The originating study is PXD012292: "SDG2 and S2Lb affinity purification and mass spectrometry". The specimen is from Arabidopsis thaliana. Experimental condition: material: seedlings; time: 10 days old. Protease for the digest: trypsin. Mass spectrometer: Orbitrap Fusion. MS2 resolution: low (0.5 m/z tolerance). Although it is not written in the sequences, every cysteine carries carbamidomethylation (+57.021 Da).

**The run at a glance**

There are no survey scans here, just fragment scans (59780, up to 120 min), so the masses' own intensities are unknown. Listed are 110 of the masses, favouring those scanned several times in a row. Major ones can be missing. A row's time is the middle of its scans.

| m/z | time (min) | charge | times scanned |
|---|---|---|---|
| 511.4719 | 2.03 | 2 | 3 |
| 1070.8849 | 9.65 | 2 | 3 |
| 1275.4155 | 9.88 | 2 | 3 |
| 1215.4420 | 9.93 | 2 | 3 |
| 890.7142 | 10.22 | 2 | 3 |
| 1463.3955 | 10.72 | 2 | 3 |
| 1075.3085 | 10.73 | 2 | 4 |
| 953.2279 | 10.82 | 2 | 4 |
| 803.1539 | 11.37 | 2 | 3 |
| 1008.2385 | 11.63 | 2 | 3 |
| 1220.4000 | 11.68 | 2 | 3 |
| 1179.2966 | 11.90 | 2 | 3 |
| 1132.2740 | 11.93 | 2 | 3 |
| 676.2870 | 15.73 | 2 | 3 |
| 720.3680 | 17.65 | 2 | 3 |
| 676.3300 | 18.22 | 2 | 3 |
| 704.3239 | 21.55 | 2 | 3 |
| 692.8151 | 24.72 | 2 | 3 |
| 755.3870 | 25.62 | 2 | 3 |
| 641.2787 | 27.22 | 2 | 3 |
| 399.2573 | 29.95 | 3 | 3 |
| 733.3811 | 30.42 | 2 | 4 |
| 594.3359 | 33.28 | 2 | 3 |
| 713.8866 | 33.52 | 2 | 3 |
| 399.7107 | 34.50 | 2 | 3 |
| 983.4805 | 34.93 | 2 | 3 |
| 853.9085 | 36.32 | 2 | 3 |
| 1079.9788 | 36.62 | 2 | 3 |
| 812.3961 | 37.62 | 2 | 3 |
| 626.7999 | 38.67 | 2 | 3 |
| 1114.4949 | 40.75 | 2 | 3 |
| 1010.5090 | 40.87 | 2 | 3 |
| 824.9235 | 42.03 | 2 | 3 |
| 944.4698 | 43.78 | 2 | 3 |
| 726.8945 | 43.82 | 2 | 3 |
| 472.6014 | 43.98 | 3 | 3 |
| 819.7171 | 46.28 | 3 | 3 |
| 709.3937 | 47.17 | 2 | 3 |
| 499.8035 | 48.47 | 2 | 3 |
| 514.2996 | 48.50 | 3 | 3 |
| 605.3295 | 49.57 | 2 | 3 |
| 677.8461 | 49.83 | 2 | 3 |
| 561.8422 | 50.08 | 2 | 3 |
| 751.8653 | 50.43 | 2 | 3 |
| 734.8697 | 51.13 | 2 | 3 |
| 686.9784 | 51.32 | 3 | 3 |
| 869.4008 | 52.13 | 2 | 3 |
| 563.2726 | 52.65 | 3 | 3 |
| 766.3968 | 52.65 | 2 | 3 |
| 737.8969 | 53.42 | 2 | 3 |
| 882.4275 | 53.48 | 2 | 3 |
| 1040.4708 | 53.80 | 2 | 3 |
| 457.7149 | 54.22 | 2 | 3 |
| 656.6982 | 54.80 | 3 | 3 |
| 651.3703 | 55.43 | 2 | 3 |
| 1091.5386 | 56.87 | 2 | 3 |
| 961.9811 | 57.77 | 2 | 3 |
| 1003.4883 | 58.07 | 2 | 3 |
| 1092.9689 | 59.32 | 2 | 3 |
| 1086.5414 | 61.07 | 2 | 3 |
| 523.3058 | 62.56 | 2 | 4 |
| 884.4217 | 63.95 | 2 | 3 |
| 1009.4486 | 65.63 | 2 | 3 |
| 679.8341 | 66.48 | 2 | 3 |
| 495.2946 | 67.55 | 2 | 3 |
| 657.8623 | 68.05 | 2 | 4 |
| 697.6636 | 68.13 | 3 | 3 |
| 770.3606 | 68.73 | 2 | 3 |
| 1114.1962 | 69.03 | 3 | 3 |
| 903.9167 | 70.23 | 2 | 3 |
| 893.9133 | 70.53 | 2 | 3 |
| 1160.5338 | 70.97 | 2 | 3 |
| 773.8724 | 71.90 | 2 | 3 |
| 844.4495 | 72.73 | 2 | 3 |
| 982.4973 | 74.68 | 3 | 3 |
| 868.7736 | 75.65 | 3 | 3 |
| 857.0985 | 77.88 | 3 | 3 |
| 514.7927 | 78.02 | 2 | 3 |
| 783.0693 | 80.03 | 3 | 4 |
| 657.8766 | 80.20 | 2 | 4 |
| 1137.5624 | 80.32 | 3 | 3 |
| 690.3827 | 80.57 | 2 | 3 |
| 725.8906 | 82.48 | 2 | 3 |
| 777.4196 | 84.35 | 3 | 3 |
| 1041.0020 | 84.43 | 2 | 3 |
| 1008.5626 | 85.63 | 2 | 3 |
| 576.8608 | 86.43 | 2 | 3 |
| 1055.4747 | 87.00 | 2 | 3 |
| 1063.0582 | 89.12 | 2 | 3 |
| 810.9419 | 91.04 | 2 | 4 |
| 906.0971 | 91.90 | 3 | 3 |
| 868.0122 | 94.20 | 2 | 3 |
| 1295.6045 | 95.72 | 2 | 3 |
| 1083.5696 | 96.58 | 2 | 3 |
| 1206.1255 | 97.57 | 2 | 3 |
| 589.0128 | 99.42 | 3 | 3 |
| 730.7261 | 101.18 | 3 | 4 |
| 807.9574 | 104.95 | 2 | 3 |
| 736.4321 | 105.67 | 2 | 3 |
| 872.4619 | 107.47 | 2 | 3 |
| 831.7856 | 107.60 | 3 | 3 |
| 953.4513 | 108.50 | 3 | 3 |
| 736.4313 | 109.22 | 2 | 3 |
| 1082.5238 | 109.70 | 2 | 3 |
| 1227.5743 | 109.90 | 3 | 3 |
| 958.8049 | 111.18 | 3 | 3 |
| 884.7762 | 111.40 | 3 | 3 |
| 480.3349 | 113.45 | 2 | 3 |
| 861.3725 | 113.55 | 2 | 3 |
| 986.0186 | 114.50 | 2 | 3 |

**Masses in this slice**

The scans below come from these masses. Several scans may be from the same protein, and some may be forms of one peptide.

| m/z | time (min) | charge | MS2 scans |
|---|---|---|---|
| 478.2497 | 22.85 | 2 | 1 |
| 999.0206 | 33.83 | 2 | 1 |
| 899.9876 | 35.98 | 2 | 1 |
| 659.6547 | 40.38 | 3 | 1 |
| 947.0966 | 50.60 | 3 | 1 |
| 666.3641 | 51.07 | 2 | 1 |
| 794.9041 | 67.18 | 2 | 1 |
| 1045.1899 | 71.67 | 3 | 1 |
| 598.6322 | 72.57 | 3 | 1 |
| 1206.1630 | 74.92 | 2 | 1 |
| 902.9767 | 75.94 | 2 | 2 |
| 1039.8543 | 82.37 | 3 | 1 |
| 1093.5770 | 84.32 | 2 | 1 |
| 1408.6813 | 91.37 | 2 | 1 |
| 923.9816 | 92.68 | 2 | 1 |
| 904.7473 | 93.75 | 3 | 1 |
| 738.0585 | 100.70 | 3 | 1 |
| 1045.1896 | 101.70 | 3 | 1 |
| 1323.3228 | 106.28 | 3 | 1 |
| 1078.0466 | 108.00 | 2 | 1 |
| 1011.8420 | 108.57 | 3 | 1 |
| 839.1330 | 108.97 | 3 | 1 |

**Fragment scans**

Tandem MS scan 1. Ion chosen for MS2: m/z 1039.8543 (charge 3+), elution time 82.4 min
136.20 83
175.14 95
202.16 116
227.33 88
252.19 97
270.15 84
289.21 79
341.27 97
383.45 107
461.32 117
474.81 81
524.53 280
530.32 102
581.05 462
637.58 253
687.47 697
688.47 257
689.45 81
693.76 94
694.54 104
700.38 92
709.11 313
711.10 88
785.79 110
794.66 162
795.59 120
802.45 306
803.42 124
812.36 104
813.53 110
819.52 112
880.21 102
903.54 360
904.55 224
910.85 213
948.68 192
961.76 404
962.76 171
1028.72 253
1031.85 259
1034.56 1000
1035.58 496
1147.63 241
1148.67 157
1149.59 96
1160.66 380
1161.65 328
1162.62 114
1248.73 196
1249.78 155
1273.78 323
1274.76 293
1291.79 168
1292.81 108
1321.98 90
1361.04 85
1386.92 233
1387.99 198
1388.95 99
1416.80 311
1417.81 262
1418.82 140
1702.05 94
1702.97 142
Assignment: ALREEGYEVILINSNPATIMTDPETANR (confident)
Identified fragments:
Y immonium: 136.20
y1: 175.14
y2: 289.21
b3: 341.27
y4: 461.32
b8 2+: 474.81
b9 2+: 524.53
b10 2+: 581.05
b11 2+: 637.58
y6: 687.47
y6 isotope: 688.47
y13 2+: 709.11
b14 2+: 794.66
y7: 802.45
y7 isotope: 803.42
b7: 819.52
y8: 903.54
y8 isotope: 904.55
b8: 948.68
y9: 1034.56
y9 isotope: 1035.58
y10: 1147.63
y10 isotope: 1148.67
b10: 1160.66
b10 isotope: 1161.65
y11: 1248.73
y11 isotope: 1249.78
b11: 1273.78
b11 isotope: 1274.76
b12: 1386.92
b12 isotope: 1387.99
y13: 1416.80
y13 isotope: 1417.81
b15: 1702.05

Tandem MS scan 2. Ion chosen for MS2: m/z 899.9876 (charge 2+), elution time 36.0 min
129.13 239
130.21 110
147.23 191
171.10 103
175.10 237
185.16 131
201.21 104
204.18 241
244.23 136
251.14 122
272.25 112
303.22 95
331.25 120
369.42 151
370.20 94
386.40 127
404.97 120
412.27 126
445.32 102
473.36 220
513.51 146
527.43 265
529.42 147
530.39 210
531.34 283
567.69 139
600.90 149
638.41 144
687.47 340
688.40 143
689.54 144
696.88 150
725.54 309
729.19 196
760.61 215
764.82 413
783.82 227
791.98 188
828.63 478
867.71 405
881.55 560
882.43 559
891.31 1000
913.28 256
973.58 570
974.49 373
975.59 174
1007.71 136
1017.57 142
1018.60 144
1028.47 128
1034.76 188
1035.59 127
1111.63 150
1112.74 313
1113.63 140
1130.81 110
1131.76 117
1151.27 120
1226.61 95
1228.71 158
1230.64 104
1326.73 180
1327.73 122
Assignment: KGVTSPVGSVSLPNASNGK (fairly confident)
Identified fragments:
y1-H2O: 129.13
y1: 147.23
y2: 204.18
b4: 386.40
a5: 445.32
b5: 473.36
y7: 687.47
y7 isotope: 688.40
p-H2O 2+: 891.31
b12: 1112.74
y12: 1130.81
y14: 1326.73
y14 isotope: 1327.73

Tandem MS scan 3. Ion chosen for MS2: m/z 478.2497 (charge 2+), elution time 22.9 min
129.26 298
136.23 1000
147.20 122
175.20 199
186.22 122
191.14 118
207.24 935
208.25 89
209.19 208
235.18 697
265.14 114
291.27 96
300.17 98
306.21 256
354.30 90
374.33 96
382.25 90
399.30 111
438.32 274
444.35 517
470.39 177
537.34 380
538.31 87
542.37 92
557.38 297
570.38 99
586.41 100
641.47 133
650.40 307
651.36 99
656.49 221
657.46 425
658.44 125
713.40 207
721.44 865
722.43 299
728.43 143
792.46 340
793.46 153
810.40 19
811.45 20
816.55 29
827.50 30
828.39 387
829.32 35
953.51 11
Assignment: YAALVM[Oxidation]SGK (confident)
Identified fragments:
y1: 147.20
y2-H2O: 186.22
a2: 207.24
b2: 235.18
y3: 291.27
b3: 306.21
y4: 438.32
y5: 537.34
y5 isotope: 538.31
y6: 650.40
y6 isotope: 651.36
y7: 721.44
y7 isotope: 722.43
y8: 792.46
y8 isotope: 793.46

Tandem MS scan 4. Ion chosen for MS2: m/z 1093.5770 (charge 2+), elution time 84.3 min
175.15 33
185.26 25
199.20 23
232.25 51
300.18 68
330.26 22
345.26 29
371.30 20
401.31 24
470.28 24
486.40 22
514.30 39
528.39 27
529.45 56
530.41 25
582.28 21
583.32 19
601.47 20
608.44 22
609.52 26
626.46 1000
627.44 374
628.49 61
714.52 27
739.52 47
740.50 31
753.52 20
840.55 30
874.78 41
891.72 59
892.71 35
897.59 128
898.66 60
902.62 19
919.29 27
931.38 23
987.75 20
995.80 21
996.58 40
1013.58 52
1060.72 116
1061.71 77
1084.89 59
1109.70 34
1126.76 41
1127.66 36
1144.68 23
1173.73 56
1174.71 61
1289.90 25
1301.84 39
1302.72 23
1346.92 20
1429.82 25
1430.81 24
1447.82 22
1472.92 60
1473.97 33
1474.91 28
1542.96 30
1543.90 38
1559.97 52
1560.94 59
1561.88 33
Assignment: LADVDLSGNQLYGTIPPSLGR (confident)
Identified fragments:
y1: 175.15
b2: 185.26
y2: 232.25
b3: 300.18
y3: 345.26
a4: 371.30
a5: 486.40
b5: 514.30
y5: 529.45
y5 isotope: 530.41
y6-H2O: 608.44
y6: 626.46
b7: 714.52
y7: 739.52
b8-H2O: 753.52
y8: 840.55
y9: 897.59
y9 isotope: 898.66
b10-NH3: 996.58
b10: 1013.58
y10: 1060.72
y10 isotope: 1061.71
b11-NH3: 1109.70
b11: 1126.76
b11 isotope: 1127.66
y11: 1173.73
y12: 1301.84
y12 isotope: 1302.72
b14-H2O: 1429.82
b14: 1447.82
y14: 1472.92
y14 isotope: 1473.97
b15-NH3: 1543.90
y15: 1559.97
b15: 1560.94
b15 isotope: 1561.88

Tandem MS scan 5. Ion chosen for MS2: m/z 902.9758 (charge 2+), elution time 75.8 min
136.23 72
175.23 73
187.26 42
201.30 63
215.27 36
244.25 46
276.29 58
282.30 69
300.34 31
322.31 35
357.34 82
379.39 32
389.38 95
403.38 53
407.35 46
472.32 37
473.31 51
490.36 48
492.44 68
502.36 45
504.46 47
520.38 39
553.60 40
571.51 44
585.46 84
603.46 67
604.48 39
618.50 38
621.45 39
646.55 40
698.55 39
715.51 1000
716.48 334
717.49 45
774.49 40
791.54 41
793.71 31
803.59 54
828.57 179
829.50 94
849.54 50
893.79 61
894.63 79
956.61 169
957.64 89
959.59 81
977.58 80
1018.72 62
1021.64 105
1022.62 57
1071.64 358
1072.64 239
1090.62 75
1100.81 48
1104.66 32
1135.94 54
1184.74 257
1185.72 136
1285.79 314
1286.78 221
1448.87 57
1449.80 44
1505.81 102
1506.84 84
Assignment: LSVGYTLDQIPNDITR (confident)
Identified fragments:
Y immonium: 136.23
y1: 175.23
b2: 201.30
y2: 276.29
b3-H2O: 282.30
b3: 300.34
b4: 357.34
y3: 389.38
a5: 492.44
b5-H2O: 502.36
y4: 504.46
b5: 520.38
b6-H2O: 603.46
y5: 618.50
b6: 621.45
y6: 715.51
y6 isotope: 716.48
y7: 828.57
y7 isotope: 829.50
b8: 849.54
y8: 956.61
y8 isotope: 957.64
b9-H2O: 959.59
b9: 977.58
y9: 1071.64
b10: 1090.62
y10: 1184.74
y10 isotope: 1185.72
y11: 1285.79
y11 isotope: 1286.78
y12: 1448.87
y12 isotope: 1449.80
y13: 1505.81
y13 isotope: 1506.84

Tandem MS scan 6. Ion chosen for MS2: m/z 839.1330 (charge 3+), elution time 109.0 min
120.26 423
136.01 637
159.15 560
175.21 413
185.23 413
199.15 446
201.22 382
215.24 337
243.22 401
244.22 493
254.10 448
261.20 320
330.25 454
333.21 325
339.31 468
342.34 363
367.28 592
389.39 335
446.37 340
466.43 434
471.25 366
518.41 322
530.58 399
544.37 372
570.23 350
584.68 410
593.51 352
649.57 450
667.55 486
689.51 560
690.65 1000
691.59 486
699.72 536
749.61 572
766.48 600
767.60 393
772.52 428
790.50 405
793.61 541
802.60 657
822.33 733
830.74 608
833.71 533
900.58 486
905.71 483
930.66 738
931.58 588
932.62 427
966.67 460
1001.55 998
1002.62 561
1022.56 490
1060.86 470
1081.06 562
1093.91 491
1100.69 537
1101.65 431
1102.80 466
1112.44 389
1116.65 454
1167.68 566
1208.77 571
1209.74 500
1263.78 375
Assignment: [Gln->pyro-Glu]-QM[Oxidation]ALAYKVPVITTVAGALATAEGIK (fairly confident)
Identified fragments:
b3: 330.25
y4: 446.37
y7: 689.51
b15 2+: 793.61
y8: 802.60
b16 2+: 822.33
y10: 930.66
y22 2+: 1093.91
y12 or b10: 1100.69

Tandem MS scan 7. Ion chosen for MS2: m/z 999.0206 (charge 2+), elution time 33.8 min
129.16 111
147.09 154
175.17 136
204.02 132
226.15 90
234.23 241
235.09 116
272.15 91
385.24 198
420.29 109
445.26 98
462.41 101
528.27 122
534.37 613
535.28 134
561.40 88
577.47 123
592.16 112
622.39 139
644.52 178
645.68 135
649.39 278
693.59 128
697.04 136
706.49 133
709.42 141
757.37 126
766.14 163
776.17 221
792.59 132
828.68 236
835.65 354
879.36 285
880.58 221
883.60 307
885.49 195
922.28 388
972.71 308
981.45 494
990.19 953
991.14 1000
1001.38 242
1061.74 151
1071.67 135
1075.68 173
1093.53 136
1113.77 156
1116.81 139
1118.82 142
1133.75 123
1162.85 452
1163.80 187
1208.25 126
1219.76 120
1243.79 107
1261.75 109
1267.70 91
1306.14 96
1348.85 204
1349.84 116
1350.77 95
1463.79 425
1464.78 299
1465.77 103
Assignment: VERPQVVNPVTEN[Deamidated]GGSVSK (confident)
Identified fragments:
y1-H2O: 129.16
y1: 147.09
y2: 234.23
b3: 385.24
y4: 420.29
y6: 534.37
y6 isotope: 535.28
y7: 649.39
b6: 709.42
y9: 879.36
p-H2O 2+: 990.19
y11: 1075.68
b10: 1118.82
b11: 1219.76
b12: 1348.85
b12 isotope: 1349.84
b13: 1463.79
b13 isotope: 1464.78

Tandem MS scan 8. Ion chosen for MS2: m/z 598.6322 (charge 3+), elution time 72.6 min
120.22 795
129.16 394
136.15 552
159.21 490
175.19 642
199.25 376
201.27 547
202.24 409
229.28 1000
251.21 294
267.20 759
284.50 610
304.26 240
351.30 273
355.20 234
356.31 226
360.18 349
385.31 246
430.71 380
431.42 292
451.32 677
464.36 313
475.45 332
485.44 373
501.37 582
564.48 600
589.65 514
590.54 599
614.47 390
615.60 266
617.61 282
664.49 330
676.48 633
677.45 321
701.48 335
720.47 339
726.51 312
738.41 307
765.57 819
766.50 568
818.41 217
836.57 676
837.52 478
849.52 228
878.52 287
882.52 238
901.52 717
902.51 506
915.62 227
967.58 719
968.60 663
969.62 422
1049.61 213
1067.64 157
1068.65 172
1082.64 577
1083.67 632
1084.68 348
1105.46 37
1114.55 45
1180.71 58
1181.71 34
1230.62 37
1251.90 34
Assignment: SQIHLFWGNM[Oxidation]LFER (confident)
Identified fragments:
F immonium: 120.22
W immonium: 159.21
y1: 175.19
y2: 304.26
y3: 451.32
b8 2+: 485.44
y4: 564.48
b6: 726.51
y7: 882.52
y8: 1068.65
b9: 1083.67
b9 isotope: 1084.68
b10: 1230.62

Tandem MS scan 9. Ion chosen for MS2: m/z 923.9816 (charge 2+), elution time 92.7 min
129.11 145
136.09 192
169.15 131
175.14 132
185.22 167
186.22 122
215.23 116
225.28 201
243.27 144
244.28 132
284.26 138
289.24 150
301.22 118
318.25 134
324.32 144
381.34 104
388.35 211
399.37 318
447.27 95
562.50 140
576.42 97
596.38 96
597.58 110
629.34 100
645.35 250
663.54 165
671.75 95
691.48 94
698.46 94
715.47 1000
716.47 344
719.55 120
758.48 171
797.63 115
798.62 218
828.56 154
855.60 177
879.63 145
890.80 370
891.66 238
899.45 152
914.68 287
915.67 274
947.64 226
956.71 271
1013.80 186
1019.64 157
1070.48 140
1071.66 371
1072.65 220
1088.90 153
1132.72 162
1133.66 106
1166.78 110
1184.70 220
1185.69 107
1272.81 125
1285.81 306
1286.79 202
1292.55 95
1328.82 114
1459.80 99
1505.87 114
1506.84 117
Compared with scan 5, the neutral mass is about 42.01 Da heavier. The peaks in common include scan 5's y1, y6, y7, y8, y9, y10, y11 and y13. Moved by the same mass: that scan's b2 to 243.27, b4 to 399.37, b5 to 562.50, b6 to 663.54, b9 to 1019.64.
Assignment: [Acetyl]-LSVGYTLDQIPNDITR (leaning)
Identified fragments:
Y immonium: 136.09
y1: 175.14
a2: 215.23
b2-H2O: 225.28
b2: 243.27
b3-H2O: 324.32
b4-H2O: 381.34
b4: 399.37
b5: 562.50
b6-H2O: 645.35
b6: 663.54
y6-NH3: 698.46
y6: 715.47
y6 isotope: 716.47
b7-H2O: 758.48
y7: 828.56
y8: 956.71
b9: 1019.64
y9: 1071.66
y9 isotope: 1072.65
b10: 1132.72
b10 isotope: 1133.66
y10-H2O: 1166.78
y10: 1184.70
y10 isotope: 1185.69
y11: 1285.81
y11 isotope: 1286.79
y13: 1505.87
y13 isotope: 1506.84

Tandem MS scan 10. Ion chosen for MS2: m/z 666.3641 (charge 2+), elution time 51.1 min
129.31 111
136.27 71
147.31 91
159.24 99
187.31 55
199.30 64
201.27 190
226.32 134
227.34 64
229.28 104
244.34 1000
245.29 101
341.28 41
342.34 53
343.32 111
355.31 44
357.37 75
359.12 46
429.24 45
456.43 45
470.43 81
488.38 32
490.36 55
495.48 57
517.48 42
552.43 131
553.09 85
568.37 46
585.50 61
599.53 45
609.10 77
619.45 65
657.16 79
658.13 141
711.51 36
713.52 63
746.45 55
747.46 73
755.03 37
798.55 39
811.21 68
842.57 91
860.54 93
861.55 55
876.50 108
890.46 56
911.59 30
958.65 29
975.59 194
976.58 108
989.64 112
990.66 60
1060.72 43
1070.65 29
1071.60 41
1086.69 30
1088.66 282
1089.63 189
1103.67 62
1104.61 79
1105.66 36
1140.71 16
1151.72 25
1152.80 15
Assignment: DLNFEKEVIPK (confident)
Identified fragments:
y1-H2O: 129.31
y1: 147.31
a2: 201.27
y2-H2O: 226.32
b2: 229.28
y2: 244.34
b3: 343.32
y3: 357.37
y4: 456.43
b4: 490.36
y8 2+: 495.48
y9 2+: 552.43
y5-NH3: 568.37
y5: 585.50
y10 2+: 609.10
b5: 619.45
y6: 713.52
b6: 747.46
y7: 842.57
b7: 876.50
b8-NH3: 958.65
b8: 975.59
b8 isotope: 976.58
y8: 989.64
y8 isotope: 990.66
a9: 1060.72
b9-H2O: 1070.65
b9-NH3: 1071.60
y9-NH3: 1086.69
b9: 1088.66
b9 isotope: 1089.63
y9: 1103.67

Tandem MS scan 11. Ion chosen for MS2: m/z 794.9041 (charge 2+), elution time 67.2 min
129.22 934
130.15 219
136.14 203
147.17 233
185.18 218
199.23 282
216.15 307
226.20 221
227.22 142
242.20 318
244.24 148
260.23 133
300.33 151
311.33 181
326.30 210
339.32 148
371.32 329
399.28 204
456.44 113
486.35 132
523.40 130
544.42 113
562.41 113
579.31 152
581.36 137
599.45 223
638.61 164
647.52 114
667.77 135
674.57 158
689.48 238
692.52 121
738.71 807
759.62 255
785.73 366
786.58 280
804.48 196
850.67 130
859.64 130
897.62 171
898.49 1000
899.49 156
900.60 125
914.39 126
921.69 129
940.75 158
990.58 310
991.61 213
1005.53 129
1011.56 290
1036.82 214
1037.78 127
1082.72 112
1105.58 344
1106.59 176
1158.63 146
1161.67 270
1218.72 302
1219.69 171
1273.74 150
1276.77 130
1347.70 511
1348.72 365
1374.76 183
Assignment: IKELDWDWDQLK (confident)
Identified fragments:
y1-H2O: 129.22
y1: 147.17
b2: 242.20
y2: 260.23
b3: 371.32
a4: 456.44
y4-NH3: 486.35
b5-H2O: 581.36
b5: 599.45
y10 2+: 674.57
y5: 689.48
y11 2+: 738.71
p-H2O 2+: 785.73
y6: 804.48
y7: 990.58
y7 isotope: 991.61
y8: 1105.58
y8 isotope: 1106.59
y9: 1218.72
y9 isotope: 1219.69
y10: 1347.70
y10 isotope: 1348.72

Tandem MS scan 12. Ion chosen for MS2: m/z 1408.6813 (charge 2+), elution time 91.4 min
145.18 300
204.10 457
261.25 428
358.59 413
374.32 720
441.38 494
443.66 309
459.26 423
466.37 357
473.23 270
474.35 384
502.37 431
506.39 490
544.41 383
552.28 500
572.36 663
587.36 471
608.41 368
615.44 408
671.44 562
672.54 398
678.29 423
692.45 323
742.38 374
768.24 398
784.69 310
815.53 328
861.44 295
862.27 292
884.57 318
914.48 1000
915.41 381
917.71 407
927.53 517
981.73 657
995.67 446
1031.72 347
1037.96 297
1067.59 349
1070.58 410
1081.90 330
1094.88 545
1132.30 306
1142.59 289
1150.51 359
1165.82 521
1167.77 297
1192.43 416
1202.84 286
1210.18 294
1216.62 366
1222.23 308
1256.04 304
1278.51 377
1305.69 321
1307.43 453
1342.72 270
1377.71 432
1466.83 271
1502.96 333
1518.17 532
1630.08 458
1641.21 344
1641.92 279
Assignment: IM[Oxidation]ILGAGPIVIGQACEFDYSGTQACK as its M+1 isotope (leaning)
Identified fragments:
b2: 261.25
b3: 374.32
y4: 506.39
b5: 544.41
b6: 615.44
y15 2+: 861.44
y8: 914.48
y8 isotope: 915.41
b10: 981.73
b11: 1094.88
y24 2+: 1278.51
y11: 1305.69
y25-H2O 2+: 1342.72

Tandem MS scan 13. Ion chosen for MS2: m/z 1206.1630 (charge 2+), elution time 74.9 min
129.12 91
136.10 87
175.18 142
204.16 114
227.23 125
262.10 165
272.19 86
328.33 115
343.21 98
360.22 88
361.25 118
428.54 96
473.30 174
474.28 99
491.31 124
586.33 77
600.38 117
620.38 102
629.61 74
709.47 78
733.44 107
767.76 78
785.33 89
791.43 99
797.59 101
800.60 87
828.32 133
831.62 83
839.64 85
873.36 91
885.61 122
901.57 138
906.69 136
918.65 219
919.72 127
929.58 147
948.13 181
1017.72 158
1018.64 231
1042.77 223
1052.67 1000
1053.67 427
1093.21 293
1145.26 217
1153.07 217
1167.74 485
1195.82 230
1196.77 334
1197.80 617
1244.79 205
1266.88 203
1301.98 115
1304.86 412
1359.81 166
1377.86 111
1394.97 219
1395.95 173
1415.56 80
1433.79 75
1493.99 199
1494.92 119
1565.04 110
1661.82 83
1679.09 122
Assignment: LITYLENAVQVDPERPVLVDK (confident)
Identified fragments:
y1-H2O: 129.12
Y immonium: 136.10
b2: 227.23
y2: 262.10
b3: 328.33
y3-H2O: 343.21
y3: 361.25
b4-H2O: 473.30
b4: 491.31
b5-H2O: 586.33
b6: 733.44
b8-NH3: 901.57
b8: 918.65
b8 isotope: 919.72
b9: 1017.72
y18 2+: 1042.77
y9: 1052.67
y9 isotope: 1053.67
y19 2+: 1093.21
y10: 1167.74
p-H2O 2+: 1196.77
b11: 1244.79
y11: 1266.88
b12: 1359.81
y12-NH3: 1377.86
y12: 1394.97
y12 isotope: 1395.95
y13: 1493.99
y13 isotope: 1494.92
y14: 1565.04
y15: 1679.09

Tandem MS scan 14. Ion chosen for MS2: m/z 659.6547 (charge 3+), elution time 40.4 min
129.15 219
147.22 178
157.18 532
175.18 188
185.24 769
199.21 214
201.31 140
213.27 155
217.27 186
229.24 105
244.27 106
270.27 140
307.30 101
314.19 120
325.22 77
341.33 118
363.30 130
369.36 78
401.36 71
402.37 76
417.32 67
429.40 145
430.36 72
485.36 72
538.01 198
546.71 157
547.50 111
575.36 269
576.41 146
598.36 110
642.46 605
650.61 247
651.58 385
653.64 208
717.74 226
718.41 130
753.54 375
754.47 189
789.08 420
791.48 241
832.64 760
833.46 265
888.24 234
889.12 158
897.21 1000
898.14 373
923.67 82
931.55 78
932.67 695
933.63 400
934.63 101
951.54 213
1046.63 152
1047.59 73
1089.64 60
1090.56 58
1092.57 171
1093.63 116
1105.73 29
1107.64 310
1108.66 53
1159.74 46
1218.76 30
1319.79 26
Assignment: LAESAADCILTKEPDTDK (confident)
Identified fragments:
y1-H2O: 129.15
y1: 147.22
a2: 157.18
b2: 185.24
b4 2+: 201.31
y2-H2O: 244.27
b3: 314.19
y3: 363.30
b4: 401.36
y5: 575.36
y11-H2O 2+: 651.58
y13 2+: 753.54
y14 2+: 789.08
y7 or y15 2+: 832.64
y16-H2O 2+: 888.24
y16 2+: 897.21
y17-H2O 2+: 923.67
b9: 931.55
y17 2+: 932.67
y9: 1046.63
y9 isotope: 1047.59
y10: 1159.74
y11: 1319.79

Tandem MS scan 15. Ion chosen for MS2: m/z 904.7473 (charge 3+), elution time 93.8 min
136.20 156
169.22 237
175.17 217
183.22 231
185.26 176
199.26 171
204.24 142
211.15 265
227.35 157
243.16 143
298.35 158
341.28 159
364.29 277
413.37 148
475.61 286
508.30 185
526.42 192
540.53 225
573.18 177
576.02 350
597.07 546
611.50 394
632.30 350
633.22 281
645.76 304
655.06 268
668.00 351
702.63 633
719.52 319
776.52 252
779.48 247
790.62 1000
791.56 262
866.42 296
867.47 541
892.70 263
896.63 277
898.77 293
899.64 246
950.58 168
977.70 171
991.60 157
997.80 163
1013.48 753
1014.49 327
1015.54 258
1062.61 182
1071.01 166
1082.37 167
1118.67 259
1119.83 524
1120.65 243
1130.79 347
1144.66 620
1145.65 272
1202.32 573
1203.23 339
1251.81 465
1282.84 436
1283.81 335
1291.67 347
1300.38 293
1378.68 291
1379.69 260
Assignment: IPVGSPFDHLEAASFMFNDCLCGK (confident)
Identified fragments:
a2: 183.22
y2: 204.24
b2: 211.15
y3: 364.29
b11 2+: 597.07
b12 2+: 632.30
b13 2+: 668.00
b14-H2O 2+: 702.63
y7: 866.42
y23 3+: 867.47
b9: 950.58
y8: 1013.48
y8 isotope: 1014.49
b20 2+: 1118.67
y9: 1144.66
y9 isotope: 1145.65
y21 2+: 1202.32
y22 2+: 1251.81
y10: 1291.67
y23 2+: 1300.38
y11: 1378.68
y11 isotope: 1379.69

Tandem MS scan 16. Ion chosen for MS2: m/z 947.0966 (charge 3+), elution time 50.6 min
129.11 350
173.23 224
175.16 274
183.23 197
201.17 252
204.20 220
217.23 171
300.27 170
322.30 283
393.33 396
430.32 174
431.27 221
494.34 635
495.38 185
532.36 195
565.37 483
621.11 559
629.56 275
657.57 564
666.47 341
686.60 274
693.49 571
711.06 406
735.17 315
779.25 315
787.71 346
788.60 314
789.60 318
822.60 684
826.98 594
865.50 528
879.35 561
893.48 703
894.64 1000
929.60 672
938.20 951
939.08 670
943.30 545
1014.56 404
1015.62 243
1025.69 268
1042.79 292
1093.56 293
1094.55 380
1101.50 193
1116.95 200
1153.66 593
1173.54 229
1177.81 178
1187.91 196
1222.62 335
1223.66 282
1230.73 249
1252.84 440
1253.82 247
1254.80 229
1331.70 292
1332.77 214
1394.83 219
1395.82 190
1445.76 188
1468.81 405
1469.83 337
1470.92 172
Assignment: KQGGDGNEEVSETITAEEAAEQATAM[Oxidation]R as its M+1 isotope (confident)
Identified fragments:
b2 2+: 129.11
y1: 175.16
y2: 322.30
y3: 393.33
y4: 494.34
y4 isotope: 495.38
y5: 565.37
b13-H2O 2+ or b7: 657.57
b13 2+: 666.47
y6: 693.49
y7: 822.60
y8: 893.48
b18 2+: 938.20
b10: 1014.56
b10 isotope: 1015.62
y10: 1093.56
b11: 1101.50
y11: 1222.62
b12: 1230.73
b13: 1331.70
y13: 1394.83
y13 isotope: 1395.82

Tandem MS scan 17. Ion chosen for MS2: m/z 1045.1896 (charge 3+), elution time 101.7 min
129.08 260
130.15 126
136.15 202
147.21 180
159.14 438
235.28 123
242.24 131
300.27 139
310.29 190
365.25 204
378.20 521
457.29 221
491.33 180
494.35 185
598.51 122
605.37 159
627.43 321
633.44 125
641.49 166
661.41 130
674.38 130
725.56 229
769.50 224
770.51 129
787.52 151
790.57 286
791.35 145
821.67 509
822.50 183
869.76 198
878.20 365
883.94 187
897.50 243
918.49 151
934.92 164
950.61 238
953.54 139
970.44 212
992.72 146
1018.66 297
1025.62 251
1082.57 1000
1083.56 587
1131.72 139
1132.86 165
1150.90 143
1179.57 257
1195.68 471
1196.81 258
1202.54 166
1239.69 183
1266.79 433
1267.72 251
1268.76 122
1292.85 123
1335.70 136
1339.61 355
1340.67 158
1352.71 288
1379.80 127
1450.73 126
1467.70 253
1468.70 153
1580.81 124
Assignment: YEQALSIKPDFYEGLLALGQQQFEM[Oxidation]AK (confident)
Identified fragments:
Y immonium: 136.15
y1: 147.21
y3: 365.25
y4: 494.35
y10 2+: 598.51
b5: 605.37
y5: 641.49
b6-H2O: 674.38
y6: 769.50
y6 isotope: 770.51
b7-H2O: 787.52
b14 2+: 821.67
b15 2+: 878.20
y7: 897.50
b16 2+: 934.92
b17 2+: 970.44
y8: 1025.62
y9: 1082.57
y9 isotope: 1083.56
y10: 1195.68
y10 isotope: 1196.81
y11: 1266.79
y11 isotope: 1267.72
b11: 1292.85
y12: 1379.80

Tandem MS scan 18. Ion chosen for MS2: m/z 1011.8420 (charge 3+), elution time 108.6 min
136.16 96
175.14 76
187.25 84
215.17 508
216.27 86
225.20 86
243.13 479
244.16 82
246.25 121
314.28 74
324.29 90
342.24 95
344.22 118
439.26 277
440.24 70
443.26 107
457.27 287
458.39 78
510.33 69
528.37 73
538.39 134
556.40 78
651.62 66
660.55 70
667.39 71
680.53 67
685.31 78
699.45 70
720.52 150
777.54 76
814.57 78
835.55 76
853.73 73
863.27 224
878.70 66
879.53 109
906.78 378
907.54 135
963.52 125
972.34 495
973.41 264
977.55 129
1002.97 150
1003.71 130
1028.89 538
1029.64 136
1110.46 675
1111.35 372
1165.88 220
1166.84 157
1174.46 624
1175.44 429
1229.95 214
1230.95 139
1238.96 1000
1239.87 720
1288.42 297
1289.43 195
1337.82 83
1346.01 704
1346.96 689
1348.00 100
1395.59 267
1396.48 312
Assignment: ELVDVEQYLMSGTLSEITKEDLYEVK as its M+2 isotope (tentative) or ELVDVEQ[Deamidated]YLMSGTLSEITKEDLYEVK as its M+1 isotope (doubtful)
Deamidation and a 13C precursor both add about 1 Da.
Identified fragments (top candidate):
Y immonium: 136.16
a2: 215.17
b2-H2O: 225.20
b2: 243.13
y2: 246.25
a3: 314.28
b3-H2O: 324.29
b3: 342.24
b4-H2O: 439.26
b4-H2O isotope: 440.24
b4: 457.27
b4 isotope: 458.39
a5: 528.37
y4: 538.39
b5: 556.40
y5: 651.62
b6-H2O: 667.39
b6: 685.31
y15 2+: 863.27
y16 2+: 906.78
y17 2+: 972.34
y18 2+: 1028.89
y19 2+: 1110.46
y20 2+: 1174.46
y21 2+: 1238.96
y22 2+: 1288.42
y23 2+: 1346.01
y24 2+: 1395.59

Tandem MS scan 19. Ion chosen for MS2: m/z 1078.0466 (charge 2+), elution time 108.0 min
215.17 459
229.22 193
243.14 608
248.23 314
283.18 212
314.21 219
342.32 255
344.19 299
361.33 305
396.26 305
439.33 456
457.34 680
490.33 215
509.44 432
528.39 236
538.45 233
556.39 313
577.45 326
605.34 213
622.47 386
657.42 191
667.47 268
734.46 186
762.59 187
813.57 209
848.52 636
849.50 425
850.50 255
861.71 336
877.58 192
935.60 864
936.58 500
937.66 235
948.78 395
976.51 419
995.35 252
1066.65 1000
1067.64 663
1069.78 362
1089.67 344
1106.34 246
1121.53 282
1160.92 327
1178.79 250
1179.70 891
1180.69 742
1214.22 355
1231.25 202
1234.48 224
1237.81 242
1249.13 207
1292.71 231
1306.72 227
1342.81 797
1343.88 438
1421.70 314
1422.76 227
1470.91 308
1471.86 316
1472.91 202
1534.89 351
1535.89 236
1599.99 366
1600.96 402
Assignment: ELVDVEQYLMSGTLSEITK (confident)
Identified fragments:
a2: 215.17
b2: 243.14
y2: 248.23
a3: 314.21
b3: 342.32
y3: 361.33
b4-H2O: 439.33
b4: 457.34
y4: 490.33
a5: 528.39
b5-H2O: 538.45
b5: 556.39
y5: 577.45
a6: 657.42
b6-H2O: 667.47
b7: 813.57
y8: 848.52
y8 isotope: 849.50
y9: 935.60
y9 isotope: 936.58
b8: 976.51
y10: 1066.65
y10 isotope: 1067.64
b9: 1089.67
y11: 1179.70
y11 isotope: 1180.69
y12: 1342.81
y12 isotope: 1343.88
y13: 1470.91
y13 isotope: 1471.86
y14: 1599.99
y14 isotope: 1600.96

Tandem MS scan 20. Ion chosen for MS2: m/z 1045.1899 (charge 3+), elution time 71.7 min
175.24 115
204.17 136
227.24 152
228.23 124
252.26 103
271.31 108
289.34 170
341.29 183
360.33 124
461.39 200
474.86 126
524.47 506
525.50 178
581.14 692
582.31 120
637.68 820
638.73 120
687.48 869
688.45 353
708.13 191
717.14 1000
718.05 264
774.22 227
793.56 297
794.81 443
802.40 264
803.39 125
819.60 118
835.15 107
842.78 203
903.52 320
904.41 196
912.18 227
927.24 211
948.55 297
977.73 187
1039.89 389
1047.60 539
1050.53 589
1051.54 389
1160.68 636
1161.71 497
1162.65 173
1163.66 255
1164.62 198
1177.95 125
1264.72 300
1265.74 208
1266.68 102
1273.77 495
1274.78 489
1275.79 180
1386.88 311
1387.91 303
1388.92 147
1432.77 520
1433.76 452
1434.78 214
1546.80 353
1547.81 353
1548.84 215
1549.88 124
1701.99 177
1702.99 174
Relative to scan 1, the neutral mass is about 16.01 Da heavier. The peaks in common include that scan's b14 2+, b15, y1, y2, y4, y6, y7 and y8. Moved by the same mass, divided by the ion's charge: scan 1's y9 to 1050.53, y10 to 1163.66, y11 to 1264.72, y13 to 1432.77, y13 2+ to 717.14.
Assignment: ALREEGYEVILINSNPATIM[Oxidation]TDPETANR (confident)
Identified fragments:
y1: 175.24
y2-H2O: 271.31
y2: 289.34
b3: 341.29
y3: 360.33
y4: 461.39
b8 2+: 474.86
b9 2+: 524.47
b10 2+: 581.14
b11 2+: 637.68
y6: 687.48
y6 isotope: 688.45
y13 2+: 717.14
y14 2+: 774.22
b14 2+: 794.81
y7: 802.40
y7 isotope: 803.39
b7: 819.60
b15-H2O 2+: 842.78
y8: 903.52
y8 isotope: 904.41
b8: 948.55
b9: 1047.60
y9: 1050.53
y9 isotope: 1051.54
b10: 1160.68
b10 isotope: 1161.71
y10: 1163.66
y10 isotope: 1164.62
y11: 1264.72
y11 isotope: 1265.74
b11: 1273.77
b11 isotope: 1274.78
b12: 1386.88
y13: 1432.77
y13 isotope: 1433.76
y14: 1546.80
y14 isotope: 1547.81
b15: 1701.99
b15 isotope: 1702.99

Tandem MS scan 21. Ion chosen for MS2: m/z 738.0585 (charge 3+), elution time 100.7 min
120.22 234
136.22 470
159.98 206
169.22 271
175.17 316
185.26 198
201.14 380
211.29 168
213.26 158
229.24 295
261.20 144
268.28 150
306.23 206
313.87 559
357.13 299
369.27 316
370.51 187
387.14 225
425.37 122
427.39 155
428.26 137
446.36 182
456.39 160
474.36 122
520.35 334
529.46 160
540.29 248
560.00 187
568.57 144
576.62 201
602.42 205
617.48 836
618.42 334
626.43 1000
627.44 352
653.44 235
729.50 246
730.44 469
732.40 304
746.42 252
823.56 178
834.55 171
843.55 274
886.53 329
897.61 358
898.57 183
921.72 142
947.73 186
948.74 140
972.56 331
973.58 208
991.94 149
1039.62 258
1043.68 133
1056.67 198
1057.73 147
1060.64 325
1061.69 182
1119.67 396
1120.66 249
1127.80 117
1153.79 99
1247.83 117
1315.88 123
Compared with scan 4, the neutral mass is about 26.01 Da heavier. Shared peaks include scan 4's y1, y5, y6, y9 and y10. Shifted by that mass: that scan's b2 to 211.29, b5 to 540.29, b10 to 1039.62.
Assignment: [Delta:H(2)C(2)]-LADVDLSGNQLYGTIPPSLGR (leaning)
Identified fragments:
Y immonium: 136.22
y1: 175.17
b2: 211.29
y6 2+: 313.87
b4: 425.37
b9 2+: 456.39
b10 2+: 520.35
y5: 529.46
b5: 540.29
y6: 626.43
y6 isotope: 627.44
b6: 653.44
p-H2O 3+: 732.40
y8-NH3: 823.56
y9: 897.61
y9 isotope: 898.57
b10: 1039.62
y10: 1060.64
y10 isotope: 1061.69

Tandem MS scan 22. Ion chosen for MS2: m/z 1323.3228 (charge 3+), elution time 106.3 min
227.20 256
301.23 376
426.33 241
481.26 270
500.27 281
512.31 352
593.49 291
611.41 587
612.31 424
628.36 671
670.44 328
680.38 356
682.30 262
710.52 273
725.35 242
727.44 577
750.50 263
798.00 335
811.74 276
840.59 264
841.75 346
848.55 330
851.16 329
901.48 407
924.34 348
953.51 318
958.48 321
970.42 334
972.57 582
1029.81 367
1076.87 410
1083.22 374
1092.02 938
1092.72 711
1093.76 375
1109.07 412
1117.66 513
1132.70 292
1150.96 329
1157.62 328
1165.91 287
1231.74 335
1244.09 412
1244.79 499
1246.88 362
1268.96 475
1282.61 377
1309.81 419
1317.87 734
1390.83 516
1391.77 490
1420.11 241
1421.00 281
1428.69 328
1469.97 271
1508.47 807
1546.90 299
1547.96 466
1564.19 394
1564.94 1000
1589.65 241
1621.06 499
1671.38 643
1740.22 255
Assignment: DLADNVVIICSIENIDPM[Oxidation]GVHTGDSITVAPAQTLTDR as its M+1 isotope (tentative)
Identified fragments:
b6: 628.36
b7-NH3: 710.52
b7: 727.44
b8: 840.59
y8: 901.48
b9: 953.51
y19 2+: 970.42
y9: 972.57
y21 2+: 1092.02
y14-H2O: 1469.97
y29 2+: 1564.19
y30 2+: 1621.06

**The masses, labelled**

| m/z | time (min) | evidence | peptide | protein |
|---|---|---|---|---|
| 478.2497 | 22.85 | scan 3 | YAALVM[Oxidation]SGK | CARB |
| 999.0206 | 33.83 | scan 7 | VERPQVVNPVTEN[Deamidated]GGSVSK | CLMP1 |
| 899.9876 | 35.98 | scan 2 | KGVTSPVGSVSLPNASNGK | CLMP1 |
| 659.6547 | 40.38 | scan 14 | LAESAADCILTKEPDTDK | CLMP1 |
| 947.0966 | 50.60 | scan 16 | KQGGDGNEEVSETITAEEAAEQATAM[Oxidation]R as its M+1 isotope | CLMP1 |
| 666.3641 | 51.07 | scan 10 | DLNFEKEVIPK | CARB |
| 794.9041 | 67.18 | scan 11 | IKELDWDWDQLK | CARB |
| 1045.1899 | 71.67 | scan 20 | ALREEGYEVILINSNPATIM[Oxidation]TDPETANR | CARB |
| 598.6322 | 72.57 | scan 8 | SQIHLFWGNM[Oxidation]LFER | CLMP1 |
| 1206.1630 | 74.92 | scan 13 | LITYLENAVQVDPERPVLVDK | CARB |
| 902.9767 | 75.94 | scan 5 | LSVGYTLDQIPNDITR | CARB |
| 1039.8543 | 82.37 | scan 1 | ALREEGYEVILINSNPATIMTDPETANR | CARB |
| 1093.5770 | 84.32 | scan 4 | LADVDLSGNQLYGTIPPSLGR | Leucine-rich repeat (LRR) family protein (Q9LT39) |
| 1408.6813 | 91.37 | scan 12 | IM[Oxidation]ILGAGPIVIGQACEFDYSGTQACK as its M+1 isotope (uncertain) | CARB, if the peptide is right |
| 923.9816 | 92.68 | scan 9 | [Acetyl]-LSVGYTLDQIPNDITR (uncertain) | CARB, if the peptide is right |
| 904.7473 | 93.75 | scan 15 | IPVGSPFDHLEAASFMFNDCLCGK | Leucine-rich repeat (LRR) family protein (Q9LT39) |
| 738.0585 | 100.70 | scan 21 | [Delta:H(2)C(2)]-LADVDLSGNQLYGTIPPSLGR (uncertain) | Leucine-rich repeat (LRR) family protein (Q9LT39), if the peptide is right |
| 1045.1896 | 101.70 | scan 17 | YEQALSIKPDFYEGLLALGQQQFEM[Oxidation]AK | CLMP1 |
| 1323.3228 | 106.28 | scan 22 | DLADNVVIICSIENIDPM[Oxidation]GVHTGDSITVAPAQTLTDR as its M+1 isotope (only a guess) | CARB, if the peptide is right |
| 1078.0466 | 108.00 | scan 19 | ELVDVEQYLMSGTLSEITK | CARB |
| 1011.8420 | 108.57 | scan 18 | ELVDVEQYLMSGTLSEITKEDLYEVK as its M+2 isotope (uncertain) | CARB |
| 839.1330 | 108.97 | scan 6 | [Gln->pyro-Glu]-QM[Oxidation]ALAYKVPVITTVAGALATAEGIK | CARB |

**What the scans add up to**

- Scans 1, 3, 5, 6, 10, 11, 13, 18, 19 and 20: 9 peptides of Carbamoyl phosphate synthase arginine-specific large chain, chloroplastic (CARB, Q42601). These scans cover residues 127-154, 418-433, 505-516, 559-584, 837-857, 969-977, 981-991 and 1137-1161 of its 1187 residues. Scans 9, 12 and 22 may belong here too.
- Scans 2, 7, 8, 14, 16 and 17: 6 peptides of Protein CLMP1 (CLMP1, O48802). These scans cover residues 212-249, 351-368, 560-586 and 653-693 of its 751 residues.
- Scans 4 and 15: 2 peptides of Leucine-rich repeat (LRR) family protein (At3g20820, Q9LT39). These scans cover residues 225-245 and 334-357 of its 365 residues. Scan 21 may belong here too.